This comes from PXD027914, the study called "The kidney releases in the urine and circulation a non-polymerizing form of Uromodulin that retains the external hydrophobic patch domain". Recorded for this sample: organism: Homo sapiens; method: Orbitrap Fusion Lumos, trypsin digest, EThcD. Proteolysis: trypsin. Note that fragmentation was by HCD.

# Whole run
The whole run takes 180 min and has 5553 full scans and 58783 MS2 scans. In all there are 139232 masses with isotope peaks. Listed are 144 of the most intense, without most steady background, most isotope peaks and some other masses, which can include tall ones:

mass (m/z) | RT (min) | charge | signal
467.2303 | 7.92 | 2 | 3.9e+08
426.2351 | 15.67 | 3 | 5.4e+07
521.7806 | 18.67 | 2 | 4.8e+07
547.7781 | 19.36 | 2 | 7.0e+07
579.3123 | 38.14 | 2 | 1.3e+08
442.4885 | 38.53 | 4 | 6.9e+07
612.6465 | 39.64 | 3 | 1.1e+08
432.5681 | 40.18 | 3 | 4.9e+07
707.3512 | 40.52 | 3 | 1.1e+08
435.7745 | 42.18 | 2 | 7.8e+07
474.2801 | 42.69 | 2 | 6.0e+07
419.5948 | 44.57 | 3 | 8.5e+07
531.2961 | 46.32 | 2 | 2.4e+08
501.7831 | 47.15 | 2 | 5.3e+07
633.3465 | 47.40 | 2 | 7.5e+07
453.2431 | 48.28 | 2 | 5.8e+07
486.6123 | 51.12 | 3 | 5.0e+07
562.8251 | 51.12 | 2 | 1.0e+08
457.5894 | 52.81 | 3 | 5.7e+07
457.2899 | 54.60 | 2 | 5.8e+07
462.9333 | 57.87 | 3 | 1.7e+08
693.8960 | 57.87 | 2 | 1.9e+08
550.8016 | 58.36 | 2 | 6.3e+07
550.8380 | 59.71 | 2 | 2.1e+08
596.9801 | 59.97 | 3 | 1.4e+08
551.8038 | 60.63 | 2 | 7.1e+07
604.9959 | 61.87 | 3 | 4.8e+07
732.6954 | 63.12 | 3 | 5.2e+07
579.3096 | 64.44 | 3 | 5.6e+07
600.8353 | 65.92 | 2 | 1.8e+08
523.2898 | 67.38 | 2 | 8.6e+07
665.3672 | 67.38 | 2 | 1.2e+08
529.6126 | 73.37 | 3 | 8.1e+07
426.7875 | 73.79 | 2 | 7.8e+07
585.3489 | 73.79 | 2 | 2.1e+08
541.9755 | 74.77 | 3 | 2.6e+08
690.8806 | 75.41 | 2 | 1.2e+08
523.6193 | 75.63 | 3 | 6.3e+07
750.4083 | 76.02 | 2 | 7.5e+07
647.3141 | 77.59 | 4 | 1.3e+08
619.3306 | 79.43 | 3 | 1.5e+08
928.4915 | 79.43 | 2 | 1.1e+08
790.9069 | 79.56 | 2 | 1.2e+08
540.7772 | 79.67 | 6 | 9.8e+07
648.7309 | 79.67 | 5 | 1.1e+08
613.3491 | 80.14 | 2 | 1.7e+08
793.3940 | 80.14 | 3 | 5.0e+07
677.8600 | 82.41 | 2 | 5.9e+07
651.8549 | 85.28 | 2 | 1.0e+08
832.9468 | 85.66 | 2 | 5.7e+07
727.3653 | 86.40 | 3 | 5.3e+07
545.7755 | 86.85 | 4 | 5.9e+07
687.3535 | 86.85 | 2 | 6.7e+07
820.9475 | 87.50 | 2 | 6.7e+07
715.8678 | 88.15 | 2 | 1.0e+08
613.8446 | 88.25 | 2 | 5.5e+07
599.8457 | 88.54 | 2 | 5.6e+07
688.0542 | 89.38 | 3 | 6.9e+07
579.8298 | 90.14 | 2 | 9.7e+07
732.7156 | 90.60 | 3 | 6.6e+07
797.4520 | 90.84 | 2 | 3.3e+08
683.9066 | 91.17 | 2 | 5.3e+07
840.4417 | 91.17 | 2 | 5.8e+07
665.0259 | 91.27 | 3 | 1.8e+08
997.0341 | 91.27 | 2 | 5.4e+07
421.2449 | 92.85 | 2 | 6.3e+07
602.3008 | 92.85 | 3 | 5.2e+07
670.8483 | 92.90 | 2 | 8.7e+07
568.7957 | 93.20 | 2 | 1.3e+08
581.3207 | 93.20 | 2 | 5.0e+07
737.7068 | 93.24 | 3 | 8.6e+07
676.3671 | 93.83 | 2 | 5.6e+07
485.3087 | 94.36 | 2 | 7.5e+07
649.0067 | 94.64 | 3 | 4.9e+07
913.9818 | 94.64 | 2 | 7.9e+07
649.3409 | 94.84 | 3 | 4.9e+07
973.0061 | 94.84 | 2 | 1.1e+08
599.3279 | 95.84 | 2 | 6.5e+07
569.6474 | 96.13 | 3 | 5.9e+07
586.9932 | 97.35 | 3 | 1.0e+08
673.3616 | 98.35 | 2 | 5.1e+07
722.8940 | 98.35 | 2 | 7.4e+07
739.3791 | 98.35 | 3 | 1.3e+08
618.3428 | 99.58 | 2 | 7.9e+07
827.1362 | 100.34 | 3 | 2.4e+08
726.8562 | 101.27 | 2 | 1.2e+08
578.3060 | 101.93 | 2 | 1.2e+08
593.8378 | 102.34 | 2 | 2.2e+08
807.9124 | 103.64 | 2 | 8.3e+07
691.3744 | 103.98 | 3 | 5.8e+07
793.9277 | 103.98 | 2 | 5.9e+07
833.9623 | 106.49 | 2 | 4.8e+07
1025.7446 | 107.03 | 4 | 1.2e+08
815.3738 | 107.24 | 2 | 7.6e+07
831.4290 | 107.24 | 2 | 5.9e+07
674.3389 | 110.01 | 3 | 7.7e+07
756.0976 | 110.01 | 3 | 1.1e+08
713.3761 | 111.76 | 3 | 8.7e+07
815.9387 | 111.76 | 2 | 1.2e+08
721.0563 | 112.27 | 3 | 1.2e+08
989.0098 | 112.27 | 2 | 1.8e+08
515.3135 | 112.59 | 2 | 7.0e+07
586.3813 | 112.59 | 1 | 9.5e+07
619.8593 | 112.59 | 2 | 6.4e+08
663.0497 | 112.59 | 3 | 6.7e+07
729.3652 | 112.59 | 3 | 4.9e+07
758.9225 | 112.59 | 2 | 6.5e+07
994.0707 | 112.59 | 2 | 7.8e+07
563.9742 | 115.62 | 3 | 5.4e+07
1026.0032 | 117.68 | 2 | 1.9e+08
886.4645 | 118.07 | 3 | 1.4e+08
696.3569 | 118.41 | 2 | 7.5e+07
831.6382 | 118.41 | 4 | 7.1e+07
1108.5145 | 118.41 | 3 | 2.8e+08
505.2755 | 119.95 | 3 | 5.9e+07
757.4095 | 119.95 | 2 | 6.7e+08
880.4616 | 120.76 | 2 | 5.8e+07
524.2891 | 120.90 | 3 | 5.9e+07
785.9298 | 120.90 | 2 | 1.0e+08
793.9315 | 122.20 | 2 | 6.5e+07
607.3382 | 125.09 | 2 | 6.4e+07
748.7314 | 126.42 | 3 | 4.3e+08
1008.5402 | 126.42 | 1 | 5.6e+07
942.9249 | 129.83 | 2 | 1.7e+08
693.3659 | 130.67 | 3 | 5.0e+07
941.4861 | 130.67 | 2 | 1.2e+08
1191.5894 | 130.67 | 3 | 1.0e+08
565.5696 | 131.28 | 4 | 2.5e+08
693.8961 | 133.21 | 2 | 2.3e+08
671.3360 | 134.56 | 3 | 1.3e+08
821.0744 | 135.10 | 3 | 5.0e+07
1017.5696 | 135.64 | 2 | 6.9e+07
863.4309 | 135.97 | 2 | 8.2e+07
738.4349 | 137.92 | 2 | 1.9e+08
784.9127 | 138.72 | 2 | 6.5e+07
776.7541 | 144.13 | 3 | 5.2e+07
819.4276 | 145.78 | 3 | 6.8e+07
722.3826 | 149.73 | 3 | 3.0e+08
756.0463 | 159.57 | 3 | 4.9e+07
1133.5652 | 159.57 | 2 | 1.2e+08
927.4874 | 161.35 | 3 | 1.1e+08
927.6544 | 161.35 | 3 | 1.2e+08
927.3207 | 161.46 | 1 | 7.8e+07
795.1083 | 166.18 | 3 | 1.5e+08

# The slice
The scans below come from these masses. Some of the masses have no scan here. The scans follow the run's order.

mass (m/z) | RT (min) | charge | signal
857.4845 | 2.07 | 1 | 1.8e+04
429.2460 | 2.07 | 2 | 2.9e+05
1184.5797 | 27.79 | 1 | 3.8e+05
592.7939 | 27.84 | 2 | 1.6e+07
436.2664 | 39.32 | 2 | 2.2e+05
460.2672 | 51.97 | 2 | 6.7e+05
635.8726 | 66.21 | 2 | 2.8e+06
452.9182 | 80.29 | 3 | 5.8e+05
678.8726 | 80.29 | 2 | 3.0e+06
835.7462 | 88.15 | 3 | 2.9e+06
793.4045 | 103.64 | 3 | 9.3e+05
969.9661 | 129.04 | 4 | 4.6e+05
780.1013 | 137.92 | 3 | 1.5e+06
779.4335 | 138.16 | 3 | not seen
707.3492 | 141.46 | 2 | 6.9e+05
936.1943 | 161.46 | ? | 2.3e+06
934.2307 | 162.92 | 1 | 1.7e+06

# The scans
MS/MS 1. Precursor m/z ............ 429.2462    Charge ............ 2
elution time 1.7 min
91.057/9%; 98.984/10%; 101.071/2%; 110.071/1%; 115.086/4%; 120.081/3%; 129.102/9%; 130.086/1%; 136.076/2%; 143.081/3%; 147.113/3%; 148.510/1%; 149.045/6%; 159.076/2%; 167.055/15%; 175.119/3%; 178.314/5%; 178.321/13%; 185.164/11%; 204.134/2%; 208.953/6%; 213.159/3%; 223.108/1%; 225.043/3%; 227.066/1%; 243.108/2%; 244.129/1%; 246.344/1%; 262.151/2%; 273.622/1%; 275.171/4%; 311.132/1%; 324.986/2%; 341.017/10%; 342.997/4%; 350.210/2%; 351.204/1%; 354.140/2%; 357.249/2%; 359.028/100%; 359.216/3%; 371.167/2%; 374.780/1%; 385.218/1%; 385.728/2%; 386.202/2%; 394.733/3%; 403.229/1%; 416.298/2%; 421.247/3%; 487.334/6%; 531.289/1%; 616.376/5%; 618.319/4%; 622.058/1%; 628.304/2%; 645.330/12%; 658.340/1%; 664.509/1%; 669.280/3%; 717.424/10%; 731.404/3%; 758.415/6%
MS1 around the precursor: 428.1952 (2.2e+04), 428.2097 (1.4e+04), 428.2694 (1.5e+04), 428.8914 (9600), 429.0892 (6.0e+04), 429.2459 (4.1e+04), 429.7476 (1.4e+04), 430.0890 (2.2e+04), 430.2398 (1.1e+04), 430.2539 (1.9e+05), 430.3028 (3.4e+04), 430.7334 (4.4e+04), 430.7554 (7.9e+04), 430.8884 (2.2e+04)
Proposed peptides:
#1 VLNQQAGK (prob. 0.90)
Peak assignments:
147.113 → y1 +K
204.134 → y2 +G
275.171 → y3 +A
403.229 → y4 +Q
531.289 → y5 +Q
645.330 → y6 +N
758.415 → y7 +L
213.159 → b2 +VL
129.102 → y1-H2O
130.086 → y1-NH3
385.218 → y4-H2O
386.202 → y4-NH3
628.304 → y6-NH3
185.164 → a2
101.071 → imm. Q

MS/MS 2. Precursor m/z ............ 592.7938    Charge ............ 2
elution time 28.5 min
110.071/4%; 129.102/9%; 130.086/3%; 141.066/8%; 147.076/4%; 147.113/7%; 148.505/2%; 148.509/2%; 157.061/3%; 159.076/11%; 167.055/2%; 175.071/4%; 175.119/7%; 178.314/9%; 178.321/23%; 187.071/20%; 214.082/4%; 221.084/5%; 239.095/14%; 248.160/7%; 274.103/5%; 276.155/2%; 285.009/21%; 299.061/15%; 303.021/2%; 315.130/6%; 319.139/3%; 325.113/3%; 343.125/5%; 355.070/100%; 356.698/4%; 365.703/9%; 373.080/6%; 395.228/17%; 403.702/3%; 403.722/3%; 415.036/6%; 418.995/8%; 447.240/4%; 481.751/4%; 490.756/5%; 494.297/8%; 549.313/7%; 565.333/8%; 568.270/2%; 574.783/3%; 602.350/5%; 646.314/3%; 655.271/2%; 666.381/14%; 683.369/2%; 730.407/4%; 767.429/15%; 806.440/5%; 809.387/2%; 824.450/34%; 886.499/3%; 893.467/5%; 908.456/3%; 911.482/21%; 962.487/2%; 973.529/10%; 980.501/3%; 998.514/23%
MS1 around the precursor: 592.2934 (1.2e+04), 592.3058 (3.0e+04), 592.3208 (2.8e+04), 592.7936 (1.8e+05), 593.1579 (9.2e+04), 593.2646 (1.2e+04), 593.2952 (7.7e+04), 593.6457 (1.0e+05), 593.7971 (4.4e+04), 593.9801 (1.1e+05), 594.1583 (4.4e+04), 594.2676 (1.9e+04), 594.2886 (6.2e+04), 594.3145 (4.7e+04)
Proposed peptides:
#1 ADSSGTTAVFTK (prob. 0.99)
Peak assignments:
147.113 → y1 +K
248.160 → y2 +T
395.228 → y3 +F
494.297 → y4 +V
565.333 → y5 +A
666.381 → y6 +T
767.429 → y7 +T
824.450 → y8 +G
911.482 → y9 +S
998.514 → y10 +S
187.071 → b2 +AD
274.103 → b3 +S
129.102 → y1-H2O
130.086 → y1-NH3
806.440 → y8-H2O
403.722 → y8-H2O++
893.467 → y9-H2O
447.240 → y9-H2O++
980.501 → y10-H2O
490.756 → y10-H2O++
343.125 → b4-H2O
159.076 → a2
Further peaks fit a co-eluting peptide: HTKPNPMSGVQGGIVEK/3 at m/z 593.65, with y2 276.155, y6 602.350, y7 730.407, y9 886.499, y10 973.529

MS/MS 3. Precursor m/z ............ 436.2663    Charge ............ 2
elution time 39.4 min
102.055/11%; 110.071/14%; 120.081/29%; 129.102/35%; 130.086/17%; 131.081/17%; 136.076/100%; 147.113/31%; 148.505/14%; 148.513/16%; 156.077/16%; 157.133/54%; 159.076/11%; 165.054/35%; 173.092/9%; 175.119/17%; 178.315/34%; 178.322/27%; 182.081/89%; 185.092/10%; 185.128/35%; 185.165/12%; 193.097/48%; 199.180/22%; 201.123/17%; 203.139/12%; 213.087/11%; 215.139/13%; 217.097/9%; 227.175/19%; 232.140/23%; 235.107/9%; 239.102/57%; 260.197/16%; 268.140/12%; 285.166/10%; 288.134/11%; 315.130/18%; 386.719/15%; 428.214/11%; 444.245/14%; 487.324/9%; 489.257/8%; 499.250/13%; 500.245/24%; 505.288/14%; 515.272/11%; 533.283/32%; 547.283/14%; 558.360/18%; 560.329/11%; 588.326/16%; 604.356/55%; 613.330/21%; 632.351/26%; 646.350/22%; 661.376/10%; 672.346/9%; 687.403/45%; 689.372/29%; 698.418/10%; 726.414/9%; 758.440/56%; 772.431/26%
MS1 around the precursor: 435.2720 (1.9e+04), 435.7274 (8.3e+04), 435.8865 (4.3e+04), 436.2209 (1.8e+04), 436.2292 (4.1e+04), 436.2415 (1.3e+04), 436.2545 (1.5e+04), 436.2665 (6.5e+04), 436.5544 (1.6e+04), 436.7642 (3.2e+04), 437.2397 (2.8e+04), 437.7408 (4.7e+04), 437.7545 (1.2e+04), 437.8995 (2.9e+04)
Proposed peptides:
#1 LAEANILK (prob. 0.98)
Peak assignments:
147.113 → y1 +K
260.197 → y2 +L
487.324 → y4 +NI
558.360 → y5 +A
687.403 → y6 +E
758.440 → y7 +A
185.128 → b2 +LA
499.250 → b5 +EAN
129.102 → y1-H2O
130.086 → y1-NH3
157.133 → a2
102.055 → imm. E

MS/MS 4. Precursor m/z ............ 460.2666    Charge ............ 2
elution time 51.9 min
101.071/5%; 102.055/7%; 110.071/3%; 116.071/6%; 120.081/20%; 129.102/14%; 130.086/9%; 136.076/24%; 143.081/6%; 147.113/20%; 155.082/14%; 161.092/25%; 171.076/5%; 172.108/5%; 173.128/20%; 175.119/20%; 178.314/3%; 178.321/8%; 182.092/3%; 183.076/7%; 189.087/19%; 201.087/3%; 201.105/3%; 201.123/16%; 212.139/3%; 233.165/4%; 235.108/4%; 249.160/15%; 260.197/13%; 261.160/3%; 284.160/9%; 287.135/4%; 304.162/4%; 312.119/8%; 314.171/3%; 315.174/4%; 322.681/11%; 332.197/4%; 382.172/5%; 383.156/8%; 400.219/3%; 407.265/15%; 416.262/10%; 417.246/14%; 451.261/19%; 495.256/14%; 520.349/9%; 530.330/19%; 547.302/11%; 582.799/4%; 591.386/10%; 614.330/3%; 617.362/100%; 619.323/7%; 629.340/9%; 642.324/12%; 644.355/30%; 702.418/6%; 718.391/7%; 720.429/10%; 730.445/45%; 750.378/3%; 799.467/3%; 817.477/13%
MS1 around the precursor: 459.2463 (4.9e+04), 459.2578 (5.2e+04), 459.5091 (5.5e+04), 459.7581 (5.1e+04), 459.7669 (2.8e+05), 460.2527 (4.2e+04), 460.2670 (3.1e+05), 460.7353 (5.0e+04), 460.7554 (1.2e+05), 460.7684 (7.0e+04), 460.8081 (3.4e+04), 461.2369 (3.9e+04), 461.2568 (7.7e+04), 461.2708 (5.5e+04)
Proposed peptides:
#1 QAEALFLK (prob. 0.99)
Peak assignments:
147.113 → y1 +K
260.197 → y2 +L
407.265 → y3 +F
520.349 → y4 +L
591.386 → y5 +A
720.429 → y6 +E
129.102 → y1-H2O
130.086 → y1-NH3
702.418 → y6-H2O
182.092 → b2-H2O
183.076 → b2-NH3
312.119 → b3-NH3
382.172 → b4-H2O
383.156 → b4-NH3
495.256 → b5-H2O
642.324 → b6-H2O
101.071 → a1
172.108 → a2
451.261 → precursor-H2O++
314.171 → int EAL
332.197 → int ALF
102.055 → imm. E
120.081 → imm. F

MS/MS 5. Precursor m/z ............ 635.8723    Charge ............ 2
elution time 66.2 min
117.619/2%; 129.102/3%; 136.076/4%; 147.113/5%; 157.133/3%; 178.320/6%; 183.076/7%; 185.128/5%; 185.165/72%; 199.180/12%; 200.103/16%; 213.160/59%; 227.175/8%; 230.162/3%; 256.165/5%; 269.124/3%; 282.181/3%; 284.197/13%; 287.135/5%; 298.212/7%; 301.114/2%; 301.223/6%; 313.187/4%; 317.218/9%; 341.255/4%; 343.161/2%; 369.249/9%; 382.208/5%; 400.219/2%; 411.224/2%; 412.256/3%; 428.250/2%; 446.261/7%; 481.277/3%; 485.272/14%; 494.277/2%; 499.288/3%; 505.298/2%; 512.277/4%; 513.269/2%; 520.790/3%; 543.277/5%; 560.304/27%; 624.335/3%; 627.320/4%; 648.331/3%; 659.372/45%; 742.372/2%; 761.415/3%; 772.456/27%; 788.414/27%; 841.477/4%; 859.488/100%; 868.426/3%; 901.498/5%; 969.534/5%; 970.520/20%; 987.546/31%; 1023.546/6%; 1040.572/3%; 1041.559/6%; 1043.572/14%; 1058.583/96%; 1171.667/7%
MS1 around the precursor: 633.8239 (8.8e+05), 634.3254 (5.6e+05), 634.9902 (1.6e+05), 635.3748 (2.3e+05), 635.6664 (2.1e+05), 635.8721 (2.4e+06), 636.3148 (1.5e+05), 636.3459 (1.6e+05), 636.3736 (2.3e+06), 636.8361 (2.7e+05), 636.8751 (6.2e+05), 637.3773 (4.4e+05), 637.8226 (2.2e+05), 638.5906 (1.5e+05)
Proposed peptides:
#1 VLAQSIVNEGLK (prob. 0.99)
Peak assignments:
147.113 → y1 +K
317.218 → y3 +GL
446.261 → y4 +E
560.304 → y5 +N
659.372 → y6 +V
772.456 → y7 +I
859.488 → y8 +S
987.546 → y9 +Q
494.277 → y9++
1058.583 → y10 +A
1171.667 → y11 +L
213.160 → b2 +VL
284.197 → b3 +A
412.256 → b4 +Q
499.288 → b5 +S
129.102 → y1-H2O
428.250 → y4-H2O
543.277 → y5-NH3
841.477 → y8-H2O
969.534 → y9-H2O
970.520 → y9-NH3
485.272 → y9-H2O++
1040.572 → y10-H2O
1041.559 → y10-NH3
520.790 → y10-H2O++
481.277 → b5-H2O
185.165 → a2
157.133 → int LA-CO
185.128 → int LA
200.103 → int AQ
269.124 → int AQS-H2O
287.135 → int AQS
301.114 → int NEG
313.187 → int LAQ
343.161 → int VNE
400.219 → int LAQS

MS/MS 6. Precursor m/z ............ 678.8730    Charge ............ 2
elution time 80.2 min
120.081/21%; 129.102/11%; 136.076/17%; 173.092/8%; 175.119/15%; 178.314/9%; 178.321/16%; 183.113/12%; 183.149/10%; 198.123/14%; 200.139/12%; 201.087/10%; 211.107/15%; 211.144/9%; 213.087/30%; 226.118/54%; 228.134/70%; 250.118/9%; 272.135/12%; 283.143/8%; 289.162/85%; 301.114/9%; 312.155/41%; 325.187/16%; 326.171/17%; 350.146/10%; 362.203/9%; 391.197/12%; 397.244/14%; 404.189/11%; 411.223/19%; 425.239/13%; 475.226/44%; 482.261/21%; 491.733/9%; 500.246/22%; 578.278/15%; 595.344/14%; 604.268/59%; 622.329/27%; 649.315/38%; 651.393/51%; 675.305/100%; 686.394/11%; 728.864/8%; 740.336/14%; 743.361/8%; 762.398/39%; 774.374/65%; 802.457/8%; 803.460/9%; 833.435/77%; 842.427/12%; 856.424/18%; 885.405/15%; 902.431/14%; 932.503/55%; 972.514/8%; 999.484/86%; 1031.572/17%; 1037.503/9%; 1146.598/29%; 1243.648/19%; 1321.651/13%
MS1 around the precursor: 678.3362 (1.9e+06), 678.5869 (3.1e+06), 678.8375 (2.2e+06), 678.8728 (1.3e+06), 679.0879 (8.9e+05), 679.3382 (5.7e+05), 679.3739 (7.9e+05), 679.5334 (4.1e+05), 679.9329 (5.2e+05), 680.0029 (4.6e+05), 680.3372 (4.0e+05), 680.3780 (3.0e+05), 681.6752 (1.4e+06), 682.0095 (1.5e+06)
Proposed peptides:
#1 IPDVVAIASENTK (prob. 0.99)
Peak assignments:
362.203 → y3 +NTK
578.278 → y5 +SE
649.315 → y6 +A
762.398 → y7 +I
833.435 → y8 +A
932.503 → y9 +V
1031.572 → y10 +V
1146.598 → y11 +D
1243.648 → y12 +P
622.329 → y12++
211.144 → b2 +IP
326.171 → b3 +D
425.239 → b4 +V
595.344 → b6 +VA
129.102 → y1-H2O
183.149 → a2
397.244 → a4
312.155 → int PDV
411.223 → int PDVV
482.261 → int PDVVA

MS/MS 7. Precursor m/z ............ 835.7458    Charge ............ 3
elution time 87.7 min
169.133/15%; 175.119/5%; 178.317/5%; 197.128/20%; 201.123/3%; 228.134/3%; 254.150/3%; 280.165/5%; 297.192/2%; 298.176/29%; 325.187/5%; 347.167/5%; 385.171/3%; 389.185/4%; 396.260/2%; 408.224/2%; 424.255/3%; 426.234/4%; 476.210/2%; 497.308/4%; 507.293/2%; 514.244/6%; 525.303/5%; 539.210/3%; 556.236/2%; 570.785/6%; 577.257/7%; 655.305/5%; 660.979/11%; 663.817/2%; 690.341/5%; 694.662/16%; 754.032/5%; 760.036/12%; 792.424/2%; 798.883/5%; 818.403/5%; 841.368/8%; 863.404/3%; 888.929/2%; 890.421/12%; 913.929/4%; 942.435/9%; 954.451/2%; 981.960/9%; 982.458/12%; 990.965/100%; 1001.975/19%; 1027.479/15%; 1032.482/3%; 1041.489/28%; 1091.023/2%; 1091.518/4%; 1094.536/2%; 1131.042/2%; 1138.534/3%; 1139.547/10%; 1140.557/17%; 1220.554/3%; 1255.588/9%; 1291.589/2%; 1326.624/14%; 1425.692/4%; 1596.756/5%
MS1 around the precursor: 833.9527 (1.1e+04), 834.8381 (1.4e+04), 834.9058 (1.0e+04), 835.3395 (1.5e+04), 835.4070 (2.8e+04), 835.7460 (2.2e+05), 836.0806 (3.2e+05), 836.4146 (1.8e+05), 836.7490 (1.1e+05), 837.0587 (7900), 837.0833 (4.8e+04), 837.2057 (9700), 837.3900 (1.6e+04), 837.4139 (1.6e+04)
Proposed peptides:
#1 AGVPVTPGTEGNVADIHEALTEGDR (prob. 0.99)
Peak assignments:
175.119 → y1 +R
347.167 → y3 +GD
476.210 → y4 +E
577.257 → y5 +T
690.341 → y6 +L
890.421 → y8 +EA
1027.479 → y9 +H
514.244 → y9++
1140.557 → y10 +I
570.785 → y10++
1255.588 → y11 +D
1326.624 → y12 +A
663.817 → y12++
1425.692 → y13 +V
1596.756 → y15 +GN
798.883 → y15++
863.404 → y16++ +E
913.929 → y17++ +T
942.435 → y18++ +G
990.965 → y19++ +P
1041.489 → y20++ +T
1091.023 → y21++ +V
1139.547 → y22++ +P
760.036 → y22+++
228.134 → b3 +AGV
325.187 → b4 +P
424.255 → b5 +V
525.303 → b6 +T
655.305 → y12-NH3++
981.960 → y19-H2O++
982.458 → y19-NH3++
1032.482 → y20-H2O++
1131.042 → y22-NH3++
507.293 → b6-H2O
297.192 → a4
396.260 → a5
497.308 → a6
169.133 → int VP-CO
197.128 → int VP
201.123 → int VT
254.150 → int GVP
280.165 → int PVT-H2O
298.176 → int PVT
385.171 → int PGTE
556.236 → int PGTEGN
1091.518 → y21++ iso1

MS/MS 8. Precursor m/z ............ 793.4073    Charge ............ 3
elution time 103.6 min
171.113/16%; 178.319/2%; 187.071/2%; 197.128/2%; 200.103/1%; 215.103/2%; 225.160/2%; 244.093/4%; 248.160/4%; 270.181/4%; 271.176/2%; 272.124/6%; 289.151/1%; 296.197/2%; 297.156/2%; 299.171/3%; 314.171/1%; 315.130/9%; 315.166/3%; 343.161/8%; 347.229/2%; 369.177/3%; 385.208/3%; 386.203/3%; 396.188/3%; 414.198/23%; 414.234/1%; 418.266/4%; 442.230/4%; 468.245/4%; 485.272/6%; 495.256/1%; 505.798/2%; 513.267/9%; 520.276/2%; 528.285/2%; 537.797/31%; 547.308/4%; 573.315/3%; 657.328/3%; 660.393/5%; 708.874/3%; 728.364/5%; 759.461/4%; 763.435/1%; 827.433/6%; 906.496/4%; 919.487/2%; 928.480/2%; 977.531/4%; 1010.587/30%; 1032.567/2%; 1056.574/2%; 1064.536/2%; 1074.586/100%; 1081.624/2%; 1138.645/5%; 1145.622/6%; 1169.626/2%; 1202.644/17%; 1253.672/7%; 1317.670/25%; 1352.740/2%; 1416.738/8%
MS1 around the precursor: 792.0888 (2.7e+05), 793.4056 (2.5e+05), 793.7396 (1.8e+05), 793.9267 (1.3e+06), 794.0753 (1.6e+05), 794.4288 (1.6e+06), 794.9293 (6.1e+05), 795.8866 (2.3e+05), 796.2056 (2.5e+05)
Proposed peptides:
#1 [+43.0058]-ADSSGTTAVFTKHLATINPEFK (prob. 0.35)
Peak assignments:
520.276 → y4
919.487 → y8
1032.567 → y9 +L
1169.626 → y10 +H

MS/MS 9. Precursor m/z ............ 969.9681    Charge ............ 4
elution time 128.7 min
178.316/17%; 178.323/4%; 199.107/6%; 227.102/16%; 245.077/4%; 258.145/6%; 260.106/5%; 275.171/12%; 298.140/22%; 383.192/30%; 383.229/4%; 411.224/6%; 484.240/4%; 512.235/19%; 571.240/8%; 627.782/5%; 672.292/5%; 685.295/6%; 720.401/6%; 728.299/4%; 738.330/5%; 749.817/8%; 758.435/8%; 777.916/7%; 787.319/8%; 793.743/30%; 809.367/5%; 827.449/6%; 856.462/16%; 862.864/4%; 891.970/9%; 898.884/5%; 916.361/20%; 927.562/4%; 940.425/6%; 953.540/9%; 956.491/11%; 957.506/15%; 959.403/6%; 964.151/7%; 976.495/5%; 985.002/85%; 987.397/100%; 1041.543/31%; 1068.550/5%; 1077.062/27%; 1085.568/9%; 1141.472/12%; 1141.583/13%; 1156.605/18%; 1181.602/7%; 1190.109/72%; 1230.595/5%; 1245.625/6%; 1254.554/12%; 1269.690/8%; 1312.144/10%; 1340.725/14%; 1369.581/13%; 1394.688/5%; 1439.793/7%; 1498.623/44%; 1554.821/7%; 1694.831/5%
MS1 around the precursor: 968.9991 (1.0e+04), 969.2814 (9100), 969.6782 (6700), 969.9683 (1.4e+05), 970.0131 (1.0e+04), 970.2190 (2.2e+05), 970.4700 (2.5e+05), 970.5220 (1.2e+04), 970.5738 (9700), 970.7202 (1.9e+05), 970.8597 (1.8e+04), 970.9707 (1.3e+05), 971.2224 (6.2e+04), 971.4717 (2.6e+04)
Proposed peptides:
#1 MQFQHDEAPGLDEPEALGEEVDVALAQTPVRNDQK (prob. 0.99)
Peak assignments:
275.171 → y2 +QK
856.462 → y7
957.506 → y8 +T
1085.568 → y9 +Q
1156.605 → y10 +A
1269.690 → y11 +L
1340.725 → y12 +A
1439.793 → y13 +V
720.401 → y13++
1554.821 → y14 +D
777.916 → y14++
827.449 → y15++ +V
891.970 → y16++ +E
956.491 → y17++ +E
985.002 → y18++ +G
1041.543 → y19++ +L
1077.062 → y20++ +A
1141.583 → y21++ +E
1190.109 → y22++ +P
793.743 → y22+++
1312.144 → y24++ +DE
964.151 → y27+++ +PGL
260.106 → b2 +MQ
672.292 → b5 +FQH
787.319 → b6 +D
916.361 → b7 +E
987.397 → b8 +A
1141.472 → b10 +PG
571.240 → b10++
1254.554 → b11 +L
627.782 → b11++
1369.581 → b12 +D
685.295 → b12++
1498.623 → b13 +E
749.817 → b13++
862.864 → b15++ +PE
258.145 → y2-NH3
1068.550 → y9-NH3
976.495 → y18-NH3++
1181.602 → y22-NH3++
1245.625 → y23-H2O++
959.403 → a8
199.107 → int TP
227.102 → int EP
245.077 → int DE
298.140 → int EAP
383.192 → int PGLD
411.224 → int PEAL
512.235 → int PGLDE

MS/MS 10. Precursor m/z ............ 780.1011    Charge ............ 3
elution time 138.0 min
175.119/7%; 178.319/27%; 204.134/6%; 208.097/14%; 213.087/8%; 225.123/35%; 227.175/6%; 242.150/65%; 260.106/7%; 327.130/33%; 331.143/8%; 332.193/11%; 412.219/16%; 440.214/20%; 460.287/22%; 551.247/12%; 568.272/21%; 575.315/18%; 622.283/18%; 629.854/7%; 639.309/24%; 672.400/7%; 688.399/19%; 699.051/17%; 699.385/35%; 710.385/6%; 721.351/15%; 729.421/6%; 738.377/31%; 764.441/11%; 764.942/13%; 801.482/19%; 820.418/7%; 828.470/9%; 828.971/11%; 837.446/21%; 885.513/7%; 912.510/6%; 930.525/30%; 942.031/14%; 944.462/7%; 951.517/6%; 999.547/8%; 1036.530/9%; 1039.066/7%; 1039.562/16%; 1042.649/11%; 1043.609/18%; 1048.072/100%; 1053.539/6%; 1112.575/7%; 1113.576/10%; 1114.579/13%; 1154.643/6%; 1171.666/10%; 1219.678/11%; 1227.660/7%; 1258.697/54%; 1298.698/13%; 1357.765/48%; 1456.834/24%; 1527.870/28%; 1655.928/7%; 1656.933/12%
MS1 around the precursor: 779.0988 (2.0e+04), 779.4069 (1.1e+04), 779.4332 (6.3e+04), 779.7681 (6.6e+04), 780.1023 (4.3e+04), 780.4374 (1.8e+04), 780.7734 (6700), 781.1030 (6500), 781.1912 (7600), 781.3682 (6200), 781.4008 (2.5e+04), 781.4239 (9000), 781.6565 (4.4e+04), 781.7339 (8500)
Proposed peptides:
#1 LQPDNLQAVVSQIELLDKQGK as its M+2 isotope (prob. 0.99)
Peak assignments:
204.134 → y2 +GK
332.193 → y3 +Q
460.287 → y4 +K
575.315 → y5 +D
688.399 → y6 +L
801.482 → y7 +L
930.525 → y8 +E
1043.609 → y9 +I
1171.666 → y10 +Q
1258.697 → y11 +S
629.854 → y11++
1357.765 → y12 +V
1456.834 → y13 +V
1527.870 → y14 +A
764.441 → y14++
1655.928 → y15 +Q
828.470 → y15++
942.031 → y17++ +NL
999.547 → y18++ +D
1048.072 → y19++ +P
699.051 → y19+++
242.150 → b2 +LQ
568.272 → b5 +PDN
912.510 → y8-H2O
1154.643 → y10-NH3
1039.066 → y19-H2O++
1039.562 → y19-NH3++
225.123 → b2-NH3
551.247 → b5-NH3
213.087 → int PD
227.175 → int LL
327.130 → int PDN
440.214 → int PDNL
639.309 → int PDNLQA
699.385 → y19+++ iso1
764.942 → y14++ iso1
828.971 → y15++ iso1
1656.933 → y15 iso1

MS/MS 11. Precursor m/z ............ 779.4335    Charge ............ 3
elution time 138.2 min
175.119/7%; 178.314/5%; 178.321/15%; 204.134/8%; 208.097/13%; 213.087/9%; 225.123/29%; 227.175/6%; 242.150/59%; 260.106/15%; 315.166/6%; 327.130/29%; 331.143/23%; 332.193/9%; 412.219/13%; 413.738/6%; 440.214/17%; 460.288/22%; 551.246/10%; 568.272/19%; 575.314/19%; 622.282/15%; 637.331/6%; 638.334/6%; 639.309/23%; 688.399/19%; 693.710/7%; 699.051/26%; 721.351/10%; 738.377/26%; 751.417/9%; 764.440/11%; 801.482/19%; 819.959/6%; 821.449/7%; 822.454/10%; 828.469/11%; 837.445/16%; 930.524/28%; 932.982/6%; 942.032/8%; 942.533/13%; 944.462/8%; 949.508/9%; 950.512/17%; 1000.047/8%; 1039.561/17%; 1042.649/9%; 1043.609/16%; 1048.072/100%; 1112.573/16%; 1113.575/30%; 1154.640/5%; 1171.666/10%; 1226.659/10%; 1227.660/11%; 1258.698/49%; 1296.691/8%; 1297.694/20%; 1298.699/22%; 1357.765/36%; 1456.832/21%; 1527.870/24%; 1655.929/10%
Proposed peptides:
#1 LQPDNLQAVVSQIELLDKQGK (prob. 0.99)
Peak assignments:
204.134 → y2 +GK
332.193 → y3 +Q
460.288 → y4 +K
575.314 → y5 +D
688.399 → y6 +L
801.482 → y7 +L
930.524 → y8 +E
1043.609 → y9 +I
1171.666 → y10 +Q
1258.698 → y11 +S
1357.765 → y12 +V
1456.832 → y13 +V
1527.870 → y14 +A
764.440 → y14++
1655.929 → y15 +Q
828.469 → y15++
942.032 → y17++ +NL
1048.072 → y19++ +PD
699.051 → y19+++
242.150 → b2 +LQ
568.272 → b5 +PDN
315.166 → y3-NH3
1154.640 → y10-NH3
819.959 → y15-NH3++
1039.561 → y19-NH3++
225.123 → b2-NH3
551.246 → b5-NH3
213.087 → int PD
227.175 → int LL
327.130 → int PDN
440.214 → int PDNL
639.309 → int PDNLQA
942.533 → y17++ iso1
Further peaks fit a co-eluting peptide: MQALYQALSFIDR/2 at m/z 778.40, with y1 175.119, b2 260.106, b3 331.143, y5 637.331, y7 821.449, y8 949.508, y9 1112.573, y11 1296.691

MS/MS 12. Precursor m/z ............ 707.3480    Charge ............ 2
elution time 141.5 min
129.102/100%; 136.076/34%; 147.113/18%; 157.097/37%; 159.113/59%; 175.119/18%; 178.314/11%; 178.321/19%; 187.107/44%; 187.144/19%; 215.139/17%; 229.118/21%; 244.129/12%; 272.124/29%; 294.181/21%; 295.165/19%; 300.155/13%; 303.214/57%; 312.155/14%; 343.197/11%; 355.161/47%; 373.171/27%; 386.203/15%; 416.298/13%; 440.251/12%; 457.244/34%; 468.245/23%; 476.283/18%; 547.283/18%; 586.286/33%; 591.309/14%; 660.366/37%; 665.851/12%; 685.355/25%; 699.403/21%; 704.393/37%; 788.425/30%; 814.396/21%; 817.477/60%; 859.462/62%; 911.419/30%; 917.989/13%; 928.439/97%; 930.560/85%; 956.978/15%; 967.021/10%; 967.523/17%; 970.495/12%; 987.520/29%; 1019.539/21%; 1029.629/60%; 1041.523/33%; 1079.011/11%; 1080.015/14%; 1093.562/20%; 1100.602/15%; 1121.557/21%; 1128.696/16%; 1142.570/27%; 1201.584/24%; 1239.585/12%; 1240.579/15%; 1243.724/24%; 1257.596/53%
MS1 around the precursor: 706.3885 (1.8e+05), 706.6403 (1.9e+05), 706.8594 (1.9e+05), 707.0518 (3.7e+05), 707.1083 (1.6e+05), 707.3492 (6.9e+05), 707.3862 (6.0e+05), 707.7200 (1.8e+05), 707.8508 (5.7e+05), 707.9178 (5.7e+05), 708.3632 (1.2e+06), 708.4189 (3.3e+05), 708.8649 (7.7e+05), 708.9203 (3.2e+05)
Proposed peptides:
#1 [+43.0058]-IDTLNEVEYFK (prob. 0.85)
Peak assignments:
147.113 → y1 +K
294.181 → y2 +F
457.244 → y3 +Y
586.286 → y4 +E
685.355 → y5 +V
814.396 → y6 +E
928.439 → y7 +N
1041.523 → y8 +L
1142.570 → y9 +T
1257.596 → y10 +D
157.097 → b1 +[+43.0058]-I
272.124 → b2 +D
373.171 → b3 +T
911.419 → y7-NH3
1239.585 → y10-H2O
1240.579 → y10-NH3
355.161 → b3-H2O
468.245 → b4-H2O
129.102 → a1
244.129 → a2
187.144 → int TL-CO
215.139 → int TL
229.118 → int EV
136.076 → imm. Y

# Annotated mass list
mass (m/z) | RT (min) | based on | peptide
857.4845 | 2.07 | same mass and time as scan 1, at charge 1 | VLNQQAGK
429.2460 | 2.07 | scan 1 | VLNQQAGK
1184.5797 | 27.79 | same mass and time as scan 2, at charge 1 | ADSSGTTAVFTK
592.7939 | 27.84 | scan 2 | ADSSGTTAVFTK
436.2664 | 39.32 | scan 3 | LAEANILK
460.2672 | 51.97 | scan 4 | QAEALFLK
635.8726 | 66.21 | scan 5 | VLAQSIVNEGLK
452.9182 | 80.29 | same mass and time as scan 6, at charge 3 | IPDVVAIASENTK
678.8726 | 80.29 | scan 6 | IPDVVAIASENTK
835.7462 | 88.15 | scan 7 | AGVPVTPGTEGNVADIHEALTEGDR
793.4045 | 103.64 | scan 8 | [+43.0058]-ADSSGTTAVFTKHLATINPEFK (only a guess)
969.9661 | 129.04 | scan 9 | MQFQHDEAPGLDEPEALGEEVDVALAQTPVRNDQK
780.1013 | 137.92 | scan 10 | LQPDNLQAVVSQIELLDKQGK as its M+2 isotope
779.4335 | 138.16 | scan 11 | LQPDNLQAVVSQIELLDKQGK
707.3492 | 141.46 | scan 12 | [+43.0058]-IDTLNEVEYFK
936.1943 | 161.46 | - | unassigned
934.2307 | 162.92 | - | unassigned